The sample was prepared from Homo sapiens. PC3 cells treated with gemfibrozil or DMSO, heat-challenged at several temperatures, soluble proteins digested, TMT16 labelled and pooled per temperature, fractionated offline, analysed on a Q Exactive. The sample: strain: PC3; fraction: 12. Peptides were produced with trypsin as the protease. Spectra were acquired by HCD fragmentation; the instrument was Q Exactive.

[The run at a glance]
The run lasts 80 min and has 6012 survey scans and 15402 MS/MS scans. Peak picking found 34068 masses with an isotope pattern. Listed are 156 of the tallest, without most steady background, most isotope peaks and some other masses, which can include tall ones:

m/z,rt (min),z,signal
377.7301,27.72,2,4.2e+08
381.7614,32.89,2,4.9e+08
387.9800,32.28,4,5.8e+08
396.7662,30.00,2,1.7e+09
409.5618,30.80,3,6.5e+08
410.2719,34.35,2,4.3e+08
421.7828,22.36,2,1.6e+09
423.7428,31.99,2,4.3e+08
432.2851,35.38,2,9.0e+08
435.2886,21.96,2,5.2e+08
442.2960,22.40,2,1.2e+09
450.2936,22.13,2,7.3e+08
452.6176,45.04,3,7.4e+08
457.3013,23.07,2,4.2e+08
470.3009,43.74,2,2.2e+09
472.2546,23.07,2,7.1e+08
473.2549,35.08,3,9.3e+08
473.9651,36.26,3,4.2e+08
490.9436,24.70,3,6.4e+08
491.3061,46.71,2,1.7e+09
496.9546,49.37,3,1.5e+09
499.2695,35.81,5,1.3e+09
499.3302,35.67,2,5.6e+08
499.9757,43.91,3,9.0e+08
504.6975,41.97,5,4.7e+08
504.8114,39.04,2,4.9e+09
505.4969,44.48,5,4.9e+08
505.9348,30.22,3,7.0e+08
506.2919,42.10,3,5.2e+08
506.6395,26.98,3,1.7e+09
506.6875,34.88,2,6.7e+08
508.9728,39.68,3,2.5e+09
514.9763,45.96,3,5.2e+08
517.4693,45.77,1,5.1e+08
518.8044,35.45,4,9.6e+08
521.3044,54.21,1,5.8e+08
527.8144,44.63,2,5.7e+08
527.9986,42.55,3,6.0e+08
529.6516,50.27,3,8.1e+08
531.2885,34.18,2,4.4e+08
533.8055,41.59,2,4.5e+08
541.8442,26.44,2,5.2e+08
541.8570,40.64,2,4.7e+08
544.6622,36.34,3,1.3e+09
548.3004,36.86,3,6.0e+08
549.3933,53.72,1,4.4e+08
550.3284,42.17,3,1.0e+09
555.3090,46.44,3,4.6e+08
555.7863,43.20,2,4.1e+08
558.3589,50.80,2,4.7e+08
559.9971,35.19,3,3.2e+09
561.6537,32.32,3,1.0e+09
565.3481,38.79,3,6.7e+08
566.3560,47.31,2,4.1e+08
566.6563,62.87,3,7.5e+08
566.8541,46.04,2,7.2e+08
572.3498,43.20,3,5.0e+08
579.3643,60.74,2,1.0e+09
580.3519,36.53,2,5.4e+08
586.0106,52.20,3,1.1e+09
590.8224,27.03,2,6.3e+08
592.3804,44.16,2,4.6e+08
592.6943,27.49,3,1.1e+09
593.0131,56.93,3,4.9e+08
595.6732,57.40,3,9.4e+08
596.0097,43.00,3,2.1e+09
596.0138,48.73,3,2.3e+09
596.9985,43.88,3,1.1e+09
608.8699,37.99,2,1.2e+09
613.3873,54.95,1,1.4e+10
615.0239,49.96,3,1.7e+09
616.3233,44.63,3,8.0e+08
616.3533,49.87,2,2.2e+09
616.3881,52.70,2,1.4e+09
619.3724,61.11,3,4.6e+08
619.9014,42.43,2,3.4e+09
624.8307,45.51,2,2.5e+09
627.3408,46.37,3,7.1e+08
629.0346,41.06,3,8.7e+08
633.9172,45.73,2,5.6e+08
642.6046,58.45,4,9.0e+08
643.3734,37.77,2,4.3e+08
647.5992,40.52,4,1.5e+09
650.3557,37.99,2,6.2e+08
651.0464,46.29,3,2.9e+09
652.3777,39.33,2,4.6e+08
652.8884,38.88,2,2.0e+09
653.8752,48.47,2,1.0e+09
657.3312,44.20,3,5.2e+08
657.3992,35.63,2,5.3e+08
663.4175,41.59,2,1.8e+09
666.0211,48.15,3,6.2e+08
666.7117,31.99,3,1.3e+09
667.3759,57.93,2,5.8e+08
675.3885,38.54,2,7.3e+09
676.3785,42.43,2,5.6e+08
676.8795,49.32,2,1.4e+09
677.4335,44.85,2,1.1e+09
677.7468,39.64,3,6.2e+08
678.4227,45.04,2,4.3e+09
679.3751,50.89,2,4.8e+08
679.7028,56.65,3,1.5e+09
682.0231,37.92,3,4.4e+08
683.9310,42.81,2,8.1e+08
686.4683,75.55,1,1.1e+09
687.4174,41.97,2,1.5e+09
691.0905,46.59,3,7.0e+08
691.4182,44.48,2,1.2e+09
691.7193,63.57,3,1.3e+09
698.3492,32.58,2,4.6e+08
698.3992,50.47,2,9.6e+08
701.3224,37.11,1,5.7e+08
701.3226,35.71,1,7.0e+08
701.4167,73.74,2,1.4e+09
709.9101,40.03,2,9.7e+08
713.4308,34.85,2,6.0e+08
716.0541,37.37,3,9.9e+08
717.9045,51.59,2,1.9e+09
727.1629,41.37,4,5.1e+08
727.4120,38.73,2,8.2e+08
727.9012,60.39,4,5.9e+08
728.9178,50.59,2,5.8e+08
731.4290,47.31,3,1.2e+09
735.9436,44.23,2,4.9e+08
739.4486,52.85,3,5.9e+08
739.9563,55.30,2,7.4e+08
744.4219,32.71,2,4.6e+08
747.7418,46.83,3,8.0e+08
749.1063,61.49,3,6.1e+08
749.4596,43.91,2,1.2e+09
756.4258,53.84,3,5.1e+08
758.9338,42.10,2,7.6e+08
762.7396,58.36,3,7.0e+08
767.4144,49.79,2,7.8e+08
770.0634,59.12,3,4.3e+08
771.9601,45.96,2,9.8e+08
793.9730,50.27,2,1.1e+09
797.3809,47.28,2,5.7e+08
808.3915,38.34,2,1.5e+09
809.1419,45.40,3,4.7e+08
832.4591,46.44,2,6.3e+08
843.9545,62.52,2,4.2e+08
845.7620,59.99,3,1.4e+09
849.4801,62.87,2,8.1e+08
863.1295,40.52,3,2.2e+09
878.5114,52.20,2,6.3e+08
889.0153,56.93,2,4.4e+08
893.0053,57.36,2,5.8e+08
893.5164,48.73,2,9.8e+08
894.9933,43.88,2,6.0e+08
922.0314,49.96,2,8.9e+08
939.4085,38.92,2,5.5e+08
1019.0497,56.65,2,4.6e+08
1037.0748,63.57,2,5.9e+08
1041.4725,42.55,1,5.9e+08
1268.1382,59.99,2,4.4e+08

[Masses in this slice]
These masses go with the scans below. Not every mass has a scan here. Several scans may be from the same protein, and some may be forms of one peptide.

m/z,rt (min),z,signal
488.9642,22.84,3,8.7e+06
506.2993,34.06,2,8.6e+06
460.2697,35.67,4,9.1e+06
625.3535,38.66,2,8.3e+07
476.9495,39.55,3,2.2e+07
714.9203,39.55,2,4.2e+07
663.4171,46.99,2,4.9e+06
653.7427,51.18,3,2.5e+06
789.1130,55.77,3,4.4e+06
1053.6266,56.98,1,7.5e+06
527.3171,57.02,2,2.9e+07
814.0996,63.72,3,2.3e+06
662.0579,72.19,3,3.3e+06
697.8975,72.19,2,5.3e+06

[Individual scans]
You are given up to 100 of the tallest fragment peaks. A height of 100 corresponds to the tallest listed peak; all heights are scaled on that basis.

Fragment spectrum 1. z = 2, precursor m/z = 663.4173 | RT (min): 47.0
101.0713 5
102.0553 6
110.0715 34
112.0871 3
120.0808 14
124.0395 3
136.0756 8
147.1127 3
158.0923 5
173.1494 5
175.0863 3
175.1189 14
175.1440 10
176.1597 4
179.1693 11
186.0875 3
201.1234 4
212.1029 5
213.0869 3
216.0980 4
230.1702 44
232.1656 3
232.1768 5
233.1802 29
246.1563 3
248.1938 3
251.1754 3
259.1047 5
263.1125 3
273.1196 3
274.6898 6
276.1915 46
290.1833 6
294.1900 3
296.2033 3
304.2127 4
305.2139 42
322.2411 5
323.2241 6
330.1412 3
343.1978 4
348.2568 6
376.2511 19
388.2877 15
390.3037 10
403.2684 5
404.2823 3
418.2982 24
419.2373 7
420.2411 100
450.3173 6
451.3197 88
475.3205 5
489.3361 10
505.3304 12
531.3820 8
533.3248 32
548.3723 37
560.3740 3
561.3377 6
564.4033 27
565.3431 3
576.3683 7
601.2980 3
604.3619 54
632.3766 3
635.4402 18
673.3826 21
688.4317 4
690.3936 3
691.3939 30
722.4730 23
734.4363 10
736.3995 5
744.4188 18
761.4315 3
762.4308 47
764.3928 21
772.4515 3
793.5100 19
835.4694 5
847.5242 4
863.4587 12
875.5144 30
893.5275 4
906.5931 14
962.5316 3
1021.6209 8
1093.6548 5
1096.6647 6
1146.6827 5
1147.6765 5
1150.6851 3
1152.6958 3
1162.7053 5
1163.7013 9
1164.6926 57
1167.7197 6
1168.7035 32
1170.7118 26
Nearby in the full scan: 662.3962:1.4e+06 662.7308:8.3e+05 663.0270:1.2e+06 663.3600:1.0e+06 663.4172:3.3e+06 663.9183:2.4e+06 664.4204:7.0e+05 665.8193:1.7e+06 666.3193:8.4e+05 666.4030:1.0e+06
Labelled peaks: {"y1": 451.3197, "y2": 564.4033, "y3": 635.4402, "y4": 722.4730, "y5": 793.5100, "y6": 906.5931, "b1": 420.2411, "b2": 533.3248, "b3": 604.3619, "b4": 691.3939, "b5": 762.4308, "b6": 875.5144, "b4-H2O": 673.3826, "b5-H2O": 744.4188, "a2": 505.3304, "a3": 576.3683, "a5": 734.4363, "a6": 847.5242, "internal-IASA": 343.1978, "cleaved tag": 305.2139}
Proposed peptides:
  [+304.2071]-DIASAIK[+304.2071]	0.99
From: Programmed cell death protein 10 (PDCD10, Q9BUL8)

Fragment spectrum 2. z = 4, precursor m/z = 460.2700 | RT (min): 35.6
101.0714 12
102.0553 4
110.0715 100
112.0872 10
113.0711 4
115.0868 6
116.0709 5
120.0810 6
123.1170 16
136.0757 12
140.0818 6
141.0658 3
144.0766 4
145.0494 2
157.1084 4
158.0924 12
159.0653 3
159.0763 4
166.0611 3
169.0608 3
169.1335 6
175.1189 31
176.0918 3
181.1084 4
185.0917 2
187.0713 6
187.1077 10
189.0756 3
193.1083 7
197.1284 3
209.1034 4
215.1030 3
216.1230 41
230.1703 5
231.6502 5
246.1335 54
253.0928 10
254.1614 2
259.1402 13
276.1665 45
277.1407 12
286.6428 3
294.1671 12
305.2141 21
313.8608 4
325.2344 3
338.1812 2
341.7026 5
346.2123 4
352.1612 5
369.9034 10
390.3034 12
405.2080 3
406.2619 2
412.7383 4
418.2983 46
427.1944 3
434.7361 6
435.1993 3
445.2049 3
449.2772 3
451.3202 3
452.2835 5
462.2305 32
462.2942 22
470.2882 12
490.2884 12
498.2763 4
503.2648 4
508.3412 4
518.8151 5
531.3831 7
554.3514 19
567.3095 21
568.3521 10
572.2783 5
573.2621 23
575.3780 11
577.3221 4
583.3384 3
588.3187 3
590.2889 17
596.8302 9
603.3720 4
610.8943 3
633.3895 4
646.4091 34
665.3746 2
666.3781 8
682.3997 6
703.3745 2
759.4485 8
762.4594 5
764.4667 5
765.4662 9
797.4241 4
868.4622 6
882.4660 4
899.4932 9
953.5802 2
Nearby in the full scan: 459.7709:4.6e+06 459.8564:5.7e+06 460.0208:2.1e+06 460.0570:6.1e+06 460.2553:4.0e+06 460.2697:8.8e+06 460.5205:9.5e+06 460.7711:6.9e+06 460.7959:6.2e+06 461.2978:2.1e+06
Labelled peaks: {"y1": 175.1189, "y2": 276.1665, "y3": 405.2080, "y4": 462.2305, "y5": 590.2889, "y6": 703.3745, "y8": 899.4932, "y10++": 596.8302, "b1": 418.2983, "b2": 531.3831, "b3": 646.4091, "b5++": 470.2882, "b5+++": 313.8608, "b6++": 518.8151, "b6+++": 346.2123, "b7++": 568.3521, "y1-H2O": 157.1084, "y1-NH3": 158.0924, "y2-NH3": 259.1402, "y4-NH3": 445.2049, "y5-H2O": 572.2783, "y5-NH3": 573.2621, "y5-H2O++": 286.6428, "y8-NH3": 882.4660, "y10-NH3++": 588.3187, "a1": 390.3034, "internal-GE-CO": 159.0763, "internal-GE-H2O": 169.0608, "internal-PV-CO": 169.1335, "internal-GE": 187.0713, "internal-PV": 197.1284, "internal-DH": 253.0928, "internal-RP": 254.1614, "internal-HR": 294.1671, "internal-HRPV": 490.2884, "immonium Q": 101.0714, "immonium E": 102.0553, "immonium H": 110.0715, "immonium R-NH3": 112.0872, "cleaved tag": 305.2141}
Proposed peptides:
  [+304.2071]-LLDHRPVIQGETR	0.99
From: Biogenesis of lysosome-related organelles complex 1 subunit 5 (BLOC1S5, Q8TDH9)

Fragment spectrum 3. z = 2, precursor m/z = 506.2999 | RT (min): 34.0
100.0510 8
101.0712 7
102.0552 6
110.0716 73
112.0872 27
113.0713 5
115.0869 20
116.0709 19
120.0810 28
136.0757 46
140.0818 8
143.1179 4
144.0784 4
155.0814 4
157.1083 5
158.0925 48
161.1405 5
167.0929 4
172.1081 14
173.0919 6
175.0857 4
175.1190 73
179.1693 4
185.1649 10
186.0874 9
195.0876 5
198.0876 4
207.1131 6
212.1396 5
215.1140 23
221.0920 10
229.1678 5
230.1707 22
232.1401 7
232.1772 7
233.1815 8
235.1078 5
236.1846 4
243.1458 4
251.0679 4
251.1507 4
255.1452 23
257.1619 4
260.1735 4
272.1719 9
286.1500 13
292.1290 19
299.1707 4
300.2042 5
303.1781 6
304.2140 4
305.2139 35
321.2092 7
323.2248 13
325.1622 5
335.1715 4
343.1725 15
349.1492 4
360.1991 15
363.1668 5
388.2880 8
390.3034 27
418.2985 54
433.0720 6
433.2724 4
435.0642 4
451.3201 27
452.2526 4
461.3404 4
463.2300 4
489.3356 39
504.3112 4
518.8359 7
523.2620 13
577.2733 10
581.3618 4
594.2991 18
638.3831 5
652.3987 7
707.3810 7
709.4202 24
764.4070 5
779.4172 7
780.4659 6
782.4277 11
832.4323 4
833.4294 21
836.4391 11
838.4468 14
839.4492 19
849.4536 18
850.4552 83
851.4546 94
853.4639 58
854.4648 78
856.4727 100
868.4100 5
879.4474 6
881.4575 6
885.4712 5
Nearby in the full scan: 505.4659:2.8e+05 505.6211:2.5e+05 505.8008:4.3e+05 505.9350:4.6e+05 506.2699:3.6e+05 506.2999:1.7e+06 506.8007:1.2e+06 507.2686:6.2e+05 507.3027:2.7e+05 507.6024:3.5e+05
Labelled peaks: {"y1": 175.1190, "y2": 232.1401, "y3": 303.1781, "y4": 360.1991, "y5": 523.2620, "y6": 594.2991, "b1": 418.2985, "b2": 489.3356, "b3": 652.3987, "b4": 709.4202, "y1-H2O": 157.1083, "y1-NH3": 158.0925, "y2-NH3": 215.1140, "y3-NH3": 286.1500, "y4-NH3": 343.1725, "y6-NH3": 577.2733, "a1": 390.3034, "a2": 461.3404, "internal-GAG": 186.0874, "internal-AYG": 292.1290, "internal-YGAG": 349.1492, "internal-AYGA": 363.1668, "immonium R-NH3": 112.0872, "immonium Y": 136.0757, "cleaved tag": 305.2139}
Proposed peptides:
  [+304.2071]-LAYGAGR	0.99
From: Protein DDI1 homolog 2 (DDI2, Q5TDH0)

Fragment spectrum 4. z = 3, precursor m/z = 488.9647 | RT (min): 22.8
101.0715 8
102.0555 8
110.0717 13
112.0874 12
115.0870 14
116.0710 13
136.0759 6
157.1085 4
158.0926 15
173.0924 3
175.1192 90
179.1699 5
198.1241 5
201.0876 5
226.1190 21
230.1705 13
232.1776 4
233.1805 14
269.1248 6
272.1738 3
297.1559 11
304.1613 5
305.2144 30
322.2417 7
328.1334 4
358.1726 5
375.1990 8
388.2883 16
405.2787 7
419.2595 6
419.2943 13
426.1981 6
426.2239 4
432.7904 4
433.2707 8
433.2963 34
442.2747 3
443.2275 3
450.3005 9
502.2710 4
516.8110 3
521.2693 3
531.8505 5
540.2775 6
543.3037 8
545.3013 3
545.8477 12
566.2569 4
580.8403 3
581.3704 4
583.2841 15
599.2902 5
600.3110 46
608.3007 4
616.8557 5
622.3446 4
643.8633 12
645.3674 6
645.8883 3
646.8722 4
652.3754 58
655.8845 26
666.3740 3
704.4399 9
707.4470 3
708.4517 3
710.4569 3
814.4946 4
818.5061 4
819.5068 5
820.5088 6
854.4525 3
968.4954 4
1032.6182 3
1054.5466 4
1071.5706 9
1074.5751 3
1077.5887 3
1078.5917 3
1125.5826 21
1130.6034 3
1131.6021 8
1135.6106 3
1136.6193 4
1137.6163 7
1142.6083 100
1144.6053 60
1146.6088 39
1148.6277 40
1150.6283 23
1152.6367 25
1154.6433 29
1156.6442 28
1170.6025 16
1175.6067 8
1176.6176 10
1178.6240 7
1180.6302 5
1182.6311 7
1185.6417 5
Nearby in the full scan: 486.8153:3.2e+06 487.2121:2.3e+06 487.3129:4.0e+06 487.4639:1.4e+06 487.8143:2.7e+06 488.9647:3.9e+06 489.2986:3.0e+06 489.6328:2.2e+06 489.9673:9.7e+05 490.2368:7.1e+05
Labelled peaks: {"y1": 175.1192, "y2": 304.1613, "y3": 375.1990, "y5": 600.3110, "y6": 1032.6182, "y6++": 516.8110, "b1": 433.2707, "b2++": 433.2963, "b4++": 545.8477, "b5++": 581.3704, "b6++": 645.8883, "y1-H2O": 157.1085, "y1-NH3": 158.0926, "y3-NH3": 358.1726, "y5-NH3": 583.2841, "a1": 405.2787, "internal-PQA": 297.1559, "internal-PQAE": 426.1981, "immonium Q": 101.0715, "immonium E": 102.0555, "immonium R-NH3": 112.0874, "cleaved tag": 305.2144}
Proposed peptides:
  [+304.2071]-QK[+304.2071]PQAER	0.98
From: Elongation factor 1-gamma (EEF1G, P26641)

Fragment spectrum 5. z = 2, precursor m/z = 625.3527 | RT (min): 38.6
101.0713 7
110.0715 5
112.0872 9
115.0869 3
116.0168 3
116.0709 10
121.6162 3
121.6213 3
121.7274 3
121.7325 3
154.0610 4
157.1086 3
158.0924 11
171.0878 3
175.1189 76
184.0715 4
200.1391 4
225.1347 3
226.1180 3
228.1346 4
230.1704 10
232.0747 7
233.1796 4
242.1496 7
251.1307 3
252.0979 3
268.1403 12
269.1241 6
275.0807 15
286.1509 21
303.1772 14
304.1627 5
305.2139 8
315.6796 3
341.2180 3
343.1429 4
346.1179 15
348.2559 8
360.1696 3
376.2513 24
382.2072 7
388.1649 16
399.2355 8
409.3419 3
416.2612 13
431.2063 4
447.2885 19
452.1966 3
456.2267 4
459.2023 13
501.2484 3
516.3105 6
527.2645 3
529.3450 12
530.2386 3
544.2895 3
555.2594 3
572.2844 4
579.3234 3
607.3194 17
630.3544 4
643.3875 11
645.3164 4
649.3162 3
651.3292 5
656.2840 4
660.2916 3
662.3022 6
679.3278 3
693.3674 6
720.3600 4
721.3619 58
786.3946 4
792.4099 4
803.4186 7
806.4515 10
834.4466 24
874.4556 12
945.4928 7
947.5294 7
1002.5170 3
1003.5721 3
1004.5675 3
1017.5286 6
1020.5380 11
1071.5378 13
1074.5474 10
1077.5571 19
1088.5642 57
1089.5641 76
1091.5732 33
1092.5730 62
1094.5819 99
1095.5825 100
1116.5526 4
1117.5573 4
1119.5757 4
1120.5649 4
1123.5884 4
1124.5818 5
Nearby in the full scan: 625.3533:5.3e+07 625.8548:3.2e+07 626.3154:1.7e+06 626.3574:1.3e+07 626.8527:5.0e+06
Labelled peaks: {"y1": 175.1189, "y2": 303.1772, "y3": 416.2612, "y4": 529.3450, "y5": 643.3875, "y6": 803.4186, "y7": 874.4556, "b1": 376.2513, "b2": 447.2885, "b3": 607.3194, "b4": 721.3619, "b5": 834.4466, "b6": 947.5294, "y1-H2O": 157.1086, "y1-NH3": 158.0924, "y2-NH3": 286.1509, "y3-NH3": 399.2355, "y6-NH3": 786.3946, "a1": 348.2559, "a3": 579.3234, "a4": 693.3674, "a5": 806.4515, "internal-NLL": 341.2180, "internal-AC[+57.0215]N": 346.1179, "internal-C[+57.0215]NL": 388.1649, "internal-AC[+57.0215]NL": 459.2023, "internal-C[+57.0215]NLL": 501.2484, "immonium Q": 101.0713, "immonium R-NH3": 112.0872, "cleaved tag": 305.2139}
Proposed peptides:
  [+304.2071]-AAC[+57.0215]NLLQR	0.99
From: ATP-dependent 6-phosphofructokinase, platelet type (PFKP, Q01813)

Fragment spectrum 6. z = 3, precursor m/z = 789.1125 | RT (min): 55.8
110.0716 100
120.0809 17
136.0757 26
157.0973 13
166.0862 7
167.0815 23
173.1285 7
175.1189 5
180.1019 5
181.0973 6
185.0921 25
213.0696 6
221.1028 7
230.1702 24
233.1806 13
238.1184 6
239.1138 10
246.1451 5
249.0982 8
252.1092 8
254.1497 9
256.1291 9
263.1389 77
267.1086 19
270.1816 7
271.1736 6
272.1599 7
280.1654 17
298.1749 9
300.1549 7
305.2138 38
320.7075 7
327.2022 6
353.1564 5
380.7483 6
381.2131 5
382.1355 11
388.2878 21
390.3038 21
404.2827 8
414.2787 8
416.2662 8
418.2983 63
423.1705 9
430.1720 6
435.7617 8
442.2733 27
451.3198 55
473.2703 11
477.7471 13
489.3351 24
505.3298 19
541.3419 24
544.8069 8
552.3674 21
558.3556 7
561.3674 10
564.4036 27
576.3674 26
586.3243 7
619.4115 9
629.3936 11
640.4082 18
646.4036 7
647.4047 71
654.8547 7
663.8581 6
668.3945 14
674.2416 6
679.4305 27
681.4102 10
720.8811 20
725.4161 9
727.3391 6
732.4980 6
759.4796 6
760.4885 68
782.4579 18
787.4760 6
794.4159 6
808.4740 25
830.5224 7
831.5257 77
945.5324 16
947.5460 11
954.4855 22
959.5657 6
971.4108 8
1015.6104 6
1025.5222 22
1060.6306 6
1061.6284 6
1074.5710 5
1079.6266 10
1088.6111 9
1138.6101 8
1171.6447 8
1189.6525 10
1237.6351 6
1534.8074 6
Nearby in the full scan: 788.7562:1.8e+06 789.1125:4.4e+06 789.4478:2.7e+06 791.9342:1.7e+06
Labelled peaks: {"y1": 451.3198, "y2": 564.4036, "y3": 679.4305, "y4": 808.4740, "y5": 945.5324, "y5++": 473.2703, "y6": 1074.5710, "y7": 1237.6351, "y10": 1534.8074, "b1": 418.2983, "b2": 489.3351, "b3": 576.3674, "b4": 647.4047, "b5": 760.4885, "b6": 831.5257, "b8": 1015.6104, "y11-H2O++": 794.4159, "b3-H2O": 558.3556, "b4-H2O": 629.3936, "a1": 390.3038, "a4": 619.4115, "a5": 732.4980, "internal-PS-CO": 157.0973, "internal-PS-H2O": 167.0815, "internal-PS": 185.0921, "internal-APS-H2O": 238.1184, "internal-EH-CO": 239.1138, "internal-EH-H2O": 249.0982, "internal-SAL-H2O": 254.1497, "internal-APS": 256.1291, "internal-EH": 267.1086, "internal-SAL": 272.1599, "internal-PSI-H2O": 280.1654, "internal-PSI": 298.1749, "internal-HED": 382.1355, "internal-YEH": 430.1720, "internal-PSIYEH": 727.3391, "immonium H": 110.0716, "immonium Y": 136.0757, "cleaved tag": 305.2138}
Proposed peptides:
  [+304.2071]-LASALAPSIYEHEDIK[+304.2071]	0.99
From: DNA replication licensing factor MCM4 (MCM4, P33991)

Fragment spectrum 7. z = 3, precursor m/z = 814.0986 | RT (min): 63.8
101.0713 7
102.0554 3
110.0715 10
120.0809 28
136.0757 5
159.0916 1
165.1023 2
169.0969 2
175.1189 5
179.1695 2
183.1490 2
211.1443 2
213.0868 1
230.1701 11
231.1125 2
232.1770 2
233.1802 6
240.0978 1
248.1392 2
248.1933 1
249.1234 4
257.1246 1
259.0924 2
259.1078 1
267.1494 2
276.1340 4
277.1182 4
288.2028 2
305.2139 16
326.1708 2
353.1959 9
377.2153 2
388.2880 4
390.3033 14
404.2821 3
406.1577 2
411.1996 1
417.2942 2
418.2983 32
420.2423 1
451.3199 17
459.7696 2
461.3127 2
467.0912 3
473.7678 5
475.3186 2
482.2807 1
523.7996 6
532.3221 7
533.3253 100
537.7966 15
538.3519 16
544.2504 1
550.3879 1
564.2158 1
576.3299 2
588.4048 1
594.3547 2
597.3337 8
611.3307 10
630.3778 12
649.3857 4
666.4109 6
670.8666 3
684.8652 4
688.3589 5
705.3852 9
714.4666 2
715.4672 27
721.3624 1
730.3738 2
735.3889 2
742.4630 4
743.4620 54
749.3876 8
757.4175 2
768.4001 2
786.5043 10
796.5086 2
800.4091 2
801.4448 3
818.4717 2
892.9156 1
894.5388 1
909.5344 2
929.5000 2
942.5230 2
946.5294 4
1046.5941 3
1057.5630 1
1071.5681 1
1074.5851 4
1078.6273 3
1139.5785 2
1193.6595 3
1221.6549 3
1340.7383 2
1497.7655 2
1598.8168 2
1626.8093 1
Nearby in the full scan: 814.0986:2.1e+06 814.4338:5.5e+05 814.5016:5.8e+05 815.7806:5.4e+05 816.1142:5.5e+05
Labelled peaks: -
Proposed peptides: unidentified

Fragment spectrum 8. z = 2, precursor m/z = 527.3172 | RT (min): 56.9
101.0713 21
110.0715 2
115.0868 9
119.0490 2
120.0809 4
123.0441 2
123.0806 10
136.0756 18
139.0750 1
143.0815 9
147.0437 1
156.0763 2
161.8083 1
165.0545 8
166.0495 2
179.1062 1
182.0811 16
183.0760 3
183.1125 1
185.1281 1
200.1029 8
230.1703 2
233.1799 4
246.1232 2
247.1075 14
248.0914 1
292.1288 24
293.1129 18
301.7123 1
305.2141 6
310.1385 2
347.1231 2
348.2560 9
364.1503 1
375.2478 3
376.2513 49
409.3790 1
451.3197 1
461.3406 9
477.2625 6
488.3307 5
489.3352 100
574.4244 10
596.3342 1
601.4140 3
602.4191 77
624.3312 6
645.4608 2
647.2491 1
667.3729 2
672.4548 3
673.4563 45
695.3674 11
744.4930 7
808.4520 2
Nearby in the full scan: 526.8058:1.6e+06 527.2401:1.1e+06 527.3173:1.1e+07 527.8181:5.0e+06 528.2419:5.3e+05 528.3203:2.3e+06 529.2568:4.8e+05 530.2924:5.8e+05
Labelled peaks: {"y1": 182.0811, "y2": 310.1385, "b1": 376.2513, "b2": 489.3352, "b3": 602.4191, "b4": 673.4563, "b5": 744.4930, "y2-H2O": 292.1288, "y2-NH3": 293.1129, "y3-NH3": 364.1503, "a1": 348.2560, "a2": 461.3406, "a3": 574.4244, "a4": 645.4608, "internal-AA-CO": 115.0868, "internal-AA": 143.0815, "internal-IA": 185.1281, "internal-AQ": 200.1029, "immonium Q": 101.0713, "immonium Y": 136.0756, "cleaved tag": 305.2141}
Proposed peptides:
  [+304.2071]-ALIAAQY	0.99
From: Elongation factor 1-gamma (EEF1G, P26641)

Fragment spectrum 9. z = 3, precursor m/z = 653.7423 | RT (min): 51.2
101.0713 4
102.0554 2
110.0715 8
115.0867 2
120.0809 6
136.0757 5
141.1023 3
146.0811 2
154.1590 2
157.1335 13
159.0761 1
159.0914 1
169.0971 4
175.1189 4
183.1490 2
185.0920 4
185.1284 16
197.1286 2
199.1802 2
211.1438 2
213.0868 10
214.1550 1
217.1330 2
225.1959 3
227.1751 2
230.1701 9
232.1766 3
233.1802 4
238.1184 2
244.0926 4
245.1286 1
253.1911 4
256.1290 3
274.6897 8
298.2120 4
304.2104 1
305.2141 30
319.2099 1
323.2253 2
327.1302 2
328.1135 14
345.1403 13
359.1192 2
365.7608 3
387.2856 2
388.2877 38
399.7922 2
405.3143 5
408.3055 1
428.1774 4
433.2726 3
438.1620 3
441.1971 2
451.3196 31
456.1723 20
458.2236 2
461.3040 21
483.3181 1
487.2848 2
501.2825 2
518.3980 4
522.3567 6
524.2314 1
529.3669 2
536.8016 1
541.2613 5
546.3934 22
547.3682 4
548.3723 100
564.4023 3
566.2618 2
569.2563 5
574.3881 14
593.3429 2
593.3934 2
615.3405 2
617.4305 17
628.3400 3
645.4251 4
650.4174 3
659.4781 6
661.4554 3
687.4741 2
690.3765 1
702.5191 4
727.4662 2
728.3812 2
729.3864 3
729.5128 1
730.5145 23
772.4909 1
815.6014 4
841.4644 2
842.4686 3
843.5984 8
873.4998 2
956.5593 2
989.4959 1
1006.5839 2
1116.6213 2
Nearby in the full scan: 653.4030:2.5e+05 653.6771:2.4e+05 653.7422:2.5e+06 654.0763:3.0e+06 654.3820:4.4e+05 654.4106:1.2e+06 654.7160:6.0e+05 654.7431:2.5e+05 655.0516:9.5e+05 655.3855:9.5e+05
Labelled peaks: {"y1": 451.3196, "y2": 548.3723, "y2++": 274.6897, "y3": 661.4554, "y7": 1116.6213, "b2": 185.1284, "b3": 298.2120, "b4": 730.5145, "b4++": 365.7608, "b5": 843.5984, "y4-NH3": 772.4909, "y6-H2O++": 501.2825, "a2": 157.1335, "a4": 702.5191, "a5": 815.6014, "internal-PDD": 328.1135, "internal-DDQ": 359.1192, "internal-LPDD": 441.1971, "internal-PDDQ": 456.1723, "internal-PDDQI": 569.2563, "internal-AIK[+304.2071]": 617.4305, "internal-IK[+304.2071]L": 659.4781, "immonium Q": 101.0713, "cleaved tag": 305.2141}
Proposed peptides:
  LAIK[+304.2071]LPDDQIPK[+304.2071]	0.99
From: ATP-dependent 6-phosphofructokinase, platelet type (PFKP, Q01813)

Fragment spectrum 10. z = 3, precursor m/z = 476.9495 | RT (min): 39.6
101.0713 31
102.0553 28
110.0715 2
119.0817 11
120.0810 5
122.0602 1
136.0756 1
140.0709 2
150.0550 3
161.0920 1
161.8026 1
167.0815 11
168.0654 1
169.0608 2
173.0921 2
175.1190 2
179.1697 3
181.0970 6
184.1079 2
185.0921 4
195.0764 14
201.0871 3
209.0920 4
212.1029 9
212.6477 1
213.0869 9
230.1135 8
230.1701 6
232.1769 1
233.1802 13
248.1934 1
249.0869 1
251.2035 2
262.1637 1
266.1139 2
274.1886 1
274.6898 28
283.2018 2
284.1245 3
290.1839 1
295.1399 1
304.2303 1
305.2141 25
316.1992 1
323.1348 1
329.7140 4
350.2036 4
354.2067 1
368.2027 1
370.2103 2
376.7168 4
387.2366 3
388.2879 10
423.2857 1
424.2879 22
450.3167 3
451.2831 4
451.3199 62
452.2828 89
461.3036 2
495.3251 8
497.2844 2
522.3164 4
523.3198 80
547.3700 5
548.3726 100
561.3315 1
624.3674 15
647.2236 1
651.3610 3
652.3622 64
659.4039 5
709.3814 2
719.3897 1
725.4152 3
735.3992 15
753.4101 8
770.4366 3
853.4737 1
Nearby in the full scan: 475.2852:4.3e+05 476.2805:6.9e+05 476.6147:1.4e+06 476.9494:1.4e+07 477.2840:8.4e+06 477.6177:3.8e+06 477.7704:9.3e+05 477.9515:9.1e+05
Labelled peaks: {"y1": 451.3199, "y2": 548.3726, "y2++": 274.6898, "b1": 452.2828, "b2": 523.3198, "b3": 652.3622, "b4": 753.4101, "y3-NH3": 659.4039, "b4-H2O": 735.3992, "a1": 424.2879, "a2": 495.3251, "a3": 624.3674, "a4": 725.4152, "internal-AE-CO": 173.0921, "internal-AE": 201.0871, "internal-TQ-H2O": 212.1029, "internal-TQ": 230.1135, "immonium Q": 101.0713, "immonium E": 102.0553, "immonium F": 120.0810, "cleaved tag": 305.2141}
Proposed peptides:
  [+304.2071]-FAETQPK[+304.2071]	0.99
From: Elongation factor 1-gamma (EEF1G, P26641)

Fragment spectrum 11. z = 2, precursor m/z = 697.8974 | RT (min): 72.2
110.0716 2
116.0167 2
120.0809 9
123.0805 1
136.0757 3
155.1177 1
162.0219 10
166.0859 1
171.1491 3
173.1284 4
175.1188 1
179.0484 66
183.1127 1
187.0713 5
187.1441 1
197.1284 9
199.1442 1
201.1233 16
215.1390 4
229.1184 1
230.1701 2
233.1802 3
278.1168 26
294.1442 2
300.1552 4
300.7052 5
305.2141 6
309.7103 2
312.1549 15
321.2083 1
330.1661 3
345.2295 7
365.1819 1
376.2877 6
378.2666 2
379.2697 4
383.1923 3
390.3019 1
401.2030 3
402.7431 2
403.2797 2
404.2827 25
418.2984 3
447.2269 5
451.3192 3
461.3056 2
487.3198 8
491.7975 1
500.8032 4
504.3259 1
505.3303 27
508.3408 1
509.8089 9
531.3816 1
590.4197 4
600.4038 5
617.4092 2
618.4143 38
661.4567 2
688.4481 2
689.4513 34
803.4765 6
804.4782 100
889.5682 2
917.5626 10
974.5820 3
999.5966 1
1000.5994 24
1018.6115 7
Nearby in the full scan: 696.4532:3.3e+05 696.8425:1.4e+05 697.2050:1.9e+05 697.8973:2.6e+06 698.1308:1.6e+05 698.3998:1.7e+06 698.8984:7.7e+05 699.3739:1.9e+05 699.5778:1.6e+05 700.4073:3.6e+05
Labelled peaks: {"y1": 179.0484, "y2": 278.1168, "b1": 404.2827, "b2": 505.3303, "b3": 618.4143, "b4": 689.4513, "b5": 804.4782, "b6": 917.5626, "b7": 1018.6115, "b2-H2O": 487.3198, "b3-H2O": 600.4038, "b7-H2O": 1000.5994, "a1": 376.2877, "a3": 590.4197, "a4": 661.4567, "a6": 889.5682, "internal-VV-CO": 171.1491, "internal-TV-CO": 173.1284, "internal-TV-H2O": 183.1127, "internal-AD": 187.0713, "internal-TL-CO": 187.1441, "internal-TL-H2O": 197.1284, "internal-VV": 199.1442, "internal-TV": 201.1233, "internal-TL": 215.1390, "internal-DI": 229.1184, "internal-LAD": 300.1552, "internal-DIT-H2O": 312.1549, "internal-DIT": 330.1661, "internal-TLAD": 401.2030, "cleaved tag": 305.2141}
Proposed peptides:
  [+304.2071]-VTLADITVVC[+57.0215]	0.99
From: Elongation factor 1-gamma (EEF1G, P26641)

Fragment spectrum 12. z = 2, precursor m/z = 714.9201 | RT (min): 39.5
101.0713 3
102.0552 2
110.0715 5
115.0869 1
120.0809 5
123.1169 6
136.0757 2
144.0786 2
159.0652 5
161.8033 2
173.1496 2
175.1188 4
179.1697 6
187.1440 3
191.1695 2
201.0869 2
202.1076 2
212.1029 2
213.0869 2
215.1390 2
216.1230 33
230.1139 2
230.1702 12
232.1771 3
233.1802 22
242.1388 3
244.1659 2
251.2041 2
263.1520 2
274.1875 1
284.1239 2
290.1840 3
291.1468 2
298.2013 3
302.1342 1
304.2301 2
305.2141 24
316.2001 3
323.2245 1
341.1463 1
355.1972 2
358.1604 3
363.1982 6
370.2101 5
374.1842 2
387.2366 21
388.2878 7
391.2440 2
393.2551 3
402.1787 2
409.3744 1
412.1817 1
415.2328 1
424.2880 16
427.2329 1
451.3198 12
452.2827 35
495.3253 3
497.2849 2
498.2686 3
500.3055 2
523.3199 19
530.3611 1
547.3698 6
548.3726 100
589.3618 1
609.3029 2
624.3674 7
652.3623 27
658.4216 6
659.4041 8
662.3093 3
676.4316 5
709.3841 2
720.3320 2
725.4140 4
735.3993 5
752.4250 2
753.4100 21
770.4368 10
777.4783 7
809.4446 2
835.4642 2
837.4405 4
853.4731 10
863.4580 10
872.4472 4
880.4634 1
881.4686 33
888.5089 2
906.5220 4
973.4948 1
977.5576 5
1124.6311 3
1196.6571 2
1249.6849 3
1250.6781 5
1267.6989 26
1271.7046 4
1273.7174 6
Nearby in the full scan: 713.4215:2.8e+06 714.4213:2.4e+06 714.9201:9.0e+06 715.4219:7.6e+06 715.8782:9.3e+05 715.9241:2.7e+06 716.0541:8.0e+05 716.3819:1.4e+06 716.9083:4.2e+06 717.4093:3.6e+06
The same neutral mass as scan 10, at another charge and at about the same time. Shared peaks include that scan's b1, b2, b3, b4, y1 and y2.
Labelled peaks: {"y1": 451.3198, "y2": 548.3726, "y3": 676.4316, "y4": 777.4783, "y5": 906.5220, "y6": 977.5576, "b1": 452.2827, "b2": 523.3199, "b3": 652.3623, "b4": 753.4100, "b5": 881.4686, "y2-H2O": 530.3611, "y3-H2O": 658.4216, "y3-NH3": 659.4041, "y5-H2O": 888.5089, "b4-H2O": 735.3993, "b5-H2O": 863.4580, "a1": 424.2880, "a2": 495.3253, "a3": 624.3674, "a4": 725.4140, "a5": 853.4731, "internal-AE": 201.0869, "internal-TQ-H2O": 212.1029, "internal-TQ": 230.1139, "internal-AET-H2O": 284.1239, "internal-AET": 302.1342, "immonium Q": 101.0713, "immonium E": 102.0552, "immonium F": 120.0809, "cleaved tag": 305.2141}
Proposed peptides:
  [+304.2071]-FAETQPK[+304.2071]	0.99
From: Elongation factor 1-gamma (EEF1G, P26641)

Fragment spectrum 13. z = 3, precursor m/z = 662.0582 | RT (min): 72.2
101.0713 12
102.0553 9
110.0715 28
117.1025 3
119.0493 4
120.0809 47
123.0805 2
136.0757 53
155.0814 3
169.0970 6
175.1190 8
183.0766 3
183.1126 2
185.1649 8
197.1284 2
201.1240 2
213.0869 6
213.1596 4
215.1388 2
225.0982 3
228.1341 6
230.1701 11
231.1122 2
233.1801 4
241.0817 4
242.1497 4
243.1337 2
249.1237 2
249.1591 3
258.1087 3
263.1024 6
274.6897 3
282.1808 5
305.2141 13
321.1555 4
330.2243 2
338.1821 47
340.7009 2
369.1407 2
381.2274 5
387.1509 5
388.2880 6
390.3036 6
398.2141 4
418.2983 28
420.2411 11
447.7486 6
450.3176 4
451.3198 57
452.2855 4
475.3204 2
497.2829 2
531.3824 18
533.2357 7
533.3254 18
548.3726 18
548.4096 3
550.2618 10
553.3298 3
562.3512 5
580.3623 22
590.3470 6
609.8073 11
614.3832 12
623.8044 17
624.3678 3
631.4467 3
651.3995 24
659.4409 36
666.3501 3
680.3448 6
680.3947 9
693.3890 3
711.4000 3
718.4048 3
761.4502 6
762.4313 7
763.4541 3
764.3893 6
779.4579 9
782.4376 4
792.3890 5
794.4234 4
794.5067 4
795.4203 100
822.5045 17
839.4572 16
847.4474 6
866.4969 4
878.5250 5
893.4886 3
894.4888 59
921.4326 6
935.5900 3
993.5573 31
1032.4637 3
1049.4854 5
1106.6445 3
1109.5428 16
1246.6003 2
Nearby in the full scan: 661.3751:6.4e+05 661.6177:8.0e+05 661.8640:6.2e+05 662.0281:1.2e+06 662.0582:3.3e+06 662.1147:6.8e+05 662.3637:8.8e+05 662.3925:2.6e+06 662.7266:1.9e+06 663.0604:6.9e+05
Labelled peaks: {"y1": 451.3198, "y2": 580.3623, "y3": 651.3995, "y4": 779.4579, "y5": 878.5250, "b1": 420.2411, "b2": 533.3254, "b3": 680.3947, "b4": 795.4203, "b5": 894.4888, "b6": 993.5573, "b7": 1106.6445, "y2-H2O": 562.3512, "y4-H2O": 761.4502, "y4-NH3": 762.4313, "y4-H2O++": 381.2274, "a5": 866.4969, "internal-VI-CO": 185.1649, "internal-VI": 213.1596, "internal-VQ": 228.1341, "internal-FD": 263.1024, "immonium Q": 101.0713, "immonium E": 102.0553, "immonium F": 120.0809, "cleaved tag": 305.2141}
Proposed peptides:
  [+304.2071]-DLFDVVIVQAEK[+304.2071]	0.99
From: 5'-nucleotidase domain-containing protein 3 (NT5DC3, Q86UY8)

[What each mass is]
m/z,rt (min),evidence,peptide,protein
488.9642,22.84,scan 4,[+304.2071]-QK[+304.2071]PQAER,EEF1G
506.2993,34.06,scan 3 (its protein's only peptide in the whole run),[+304.2071]-LAYGAGR,DDI2 (rests on one peptide)
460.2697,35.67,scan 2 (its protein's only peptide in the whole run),[+304.2071]-LLDHRPVIQGETR,BLOC1S5 (rests on one peptide)
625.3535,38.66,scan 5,[+304.2071]-AAC[+57.0215]NLLQR,PFKP
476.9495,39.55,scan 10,[+304.2071]-FAETQPK[+304.2071],EEF1G
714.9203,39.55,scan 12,[+304.2071]-FAETQPK[+304.2071],EEF1G
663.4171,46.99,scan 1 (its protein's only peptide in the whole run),[+304.2071]-DIASAIK[+304.2071],PDCD10 (rests on one peptide)
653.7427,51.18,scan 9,LAIK[+304.2071]LPDDQIPK[+304.2071],PFKP
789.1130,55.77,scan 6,[+304.2071]-LASALAPSIYEHEDIK[+304.2071],MCM4
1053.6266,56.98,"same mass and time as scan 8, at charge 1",[+304.2071]-ALIAAQY,EEF1G
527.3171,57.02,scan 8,[+304.2071]-ALIAAQY,EEF1G
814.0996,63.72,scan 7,unlabelled,-
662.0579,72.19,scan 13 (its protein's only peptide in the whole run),[+304.2071]-DLFDVVIVQAEK[+304.2071],NT5DC3 (rests on one peptide)
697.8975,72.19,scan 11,[+304.2071]-VTLADITVVC[+57.0215],EEF1G

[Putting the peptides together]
- Scans 4, 8, 10, 11 and 12: 4 peptides of Elongation factor 1-gamma (EEF1G, P26641). These scans cover residues 18-24, 157-166, 221-227 and 242-248 of its 437 residues.
- Scans 5 and 9: 2 peptides of ATP-dependent 6-phosphofructokinase, platelet type (PFKP, Q01813). These scans cover residues 110-117 and 397-408 of its 784 residues.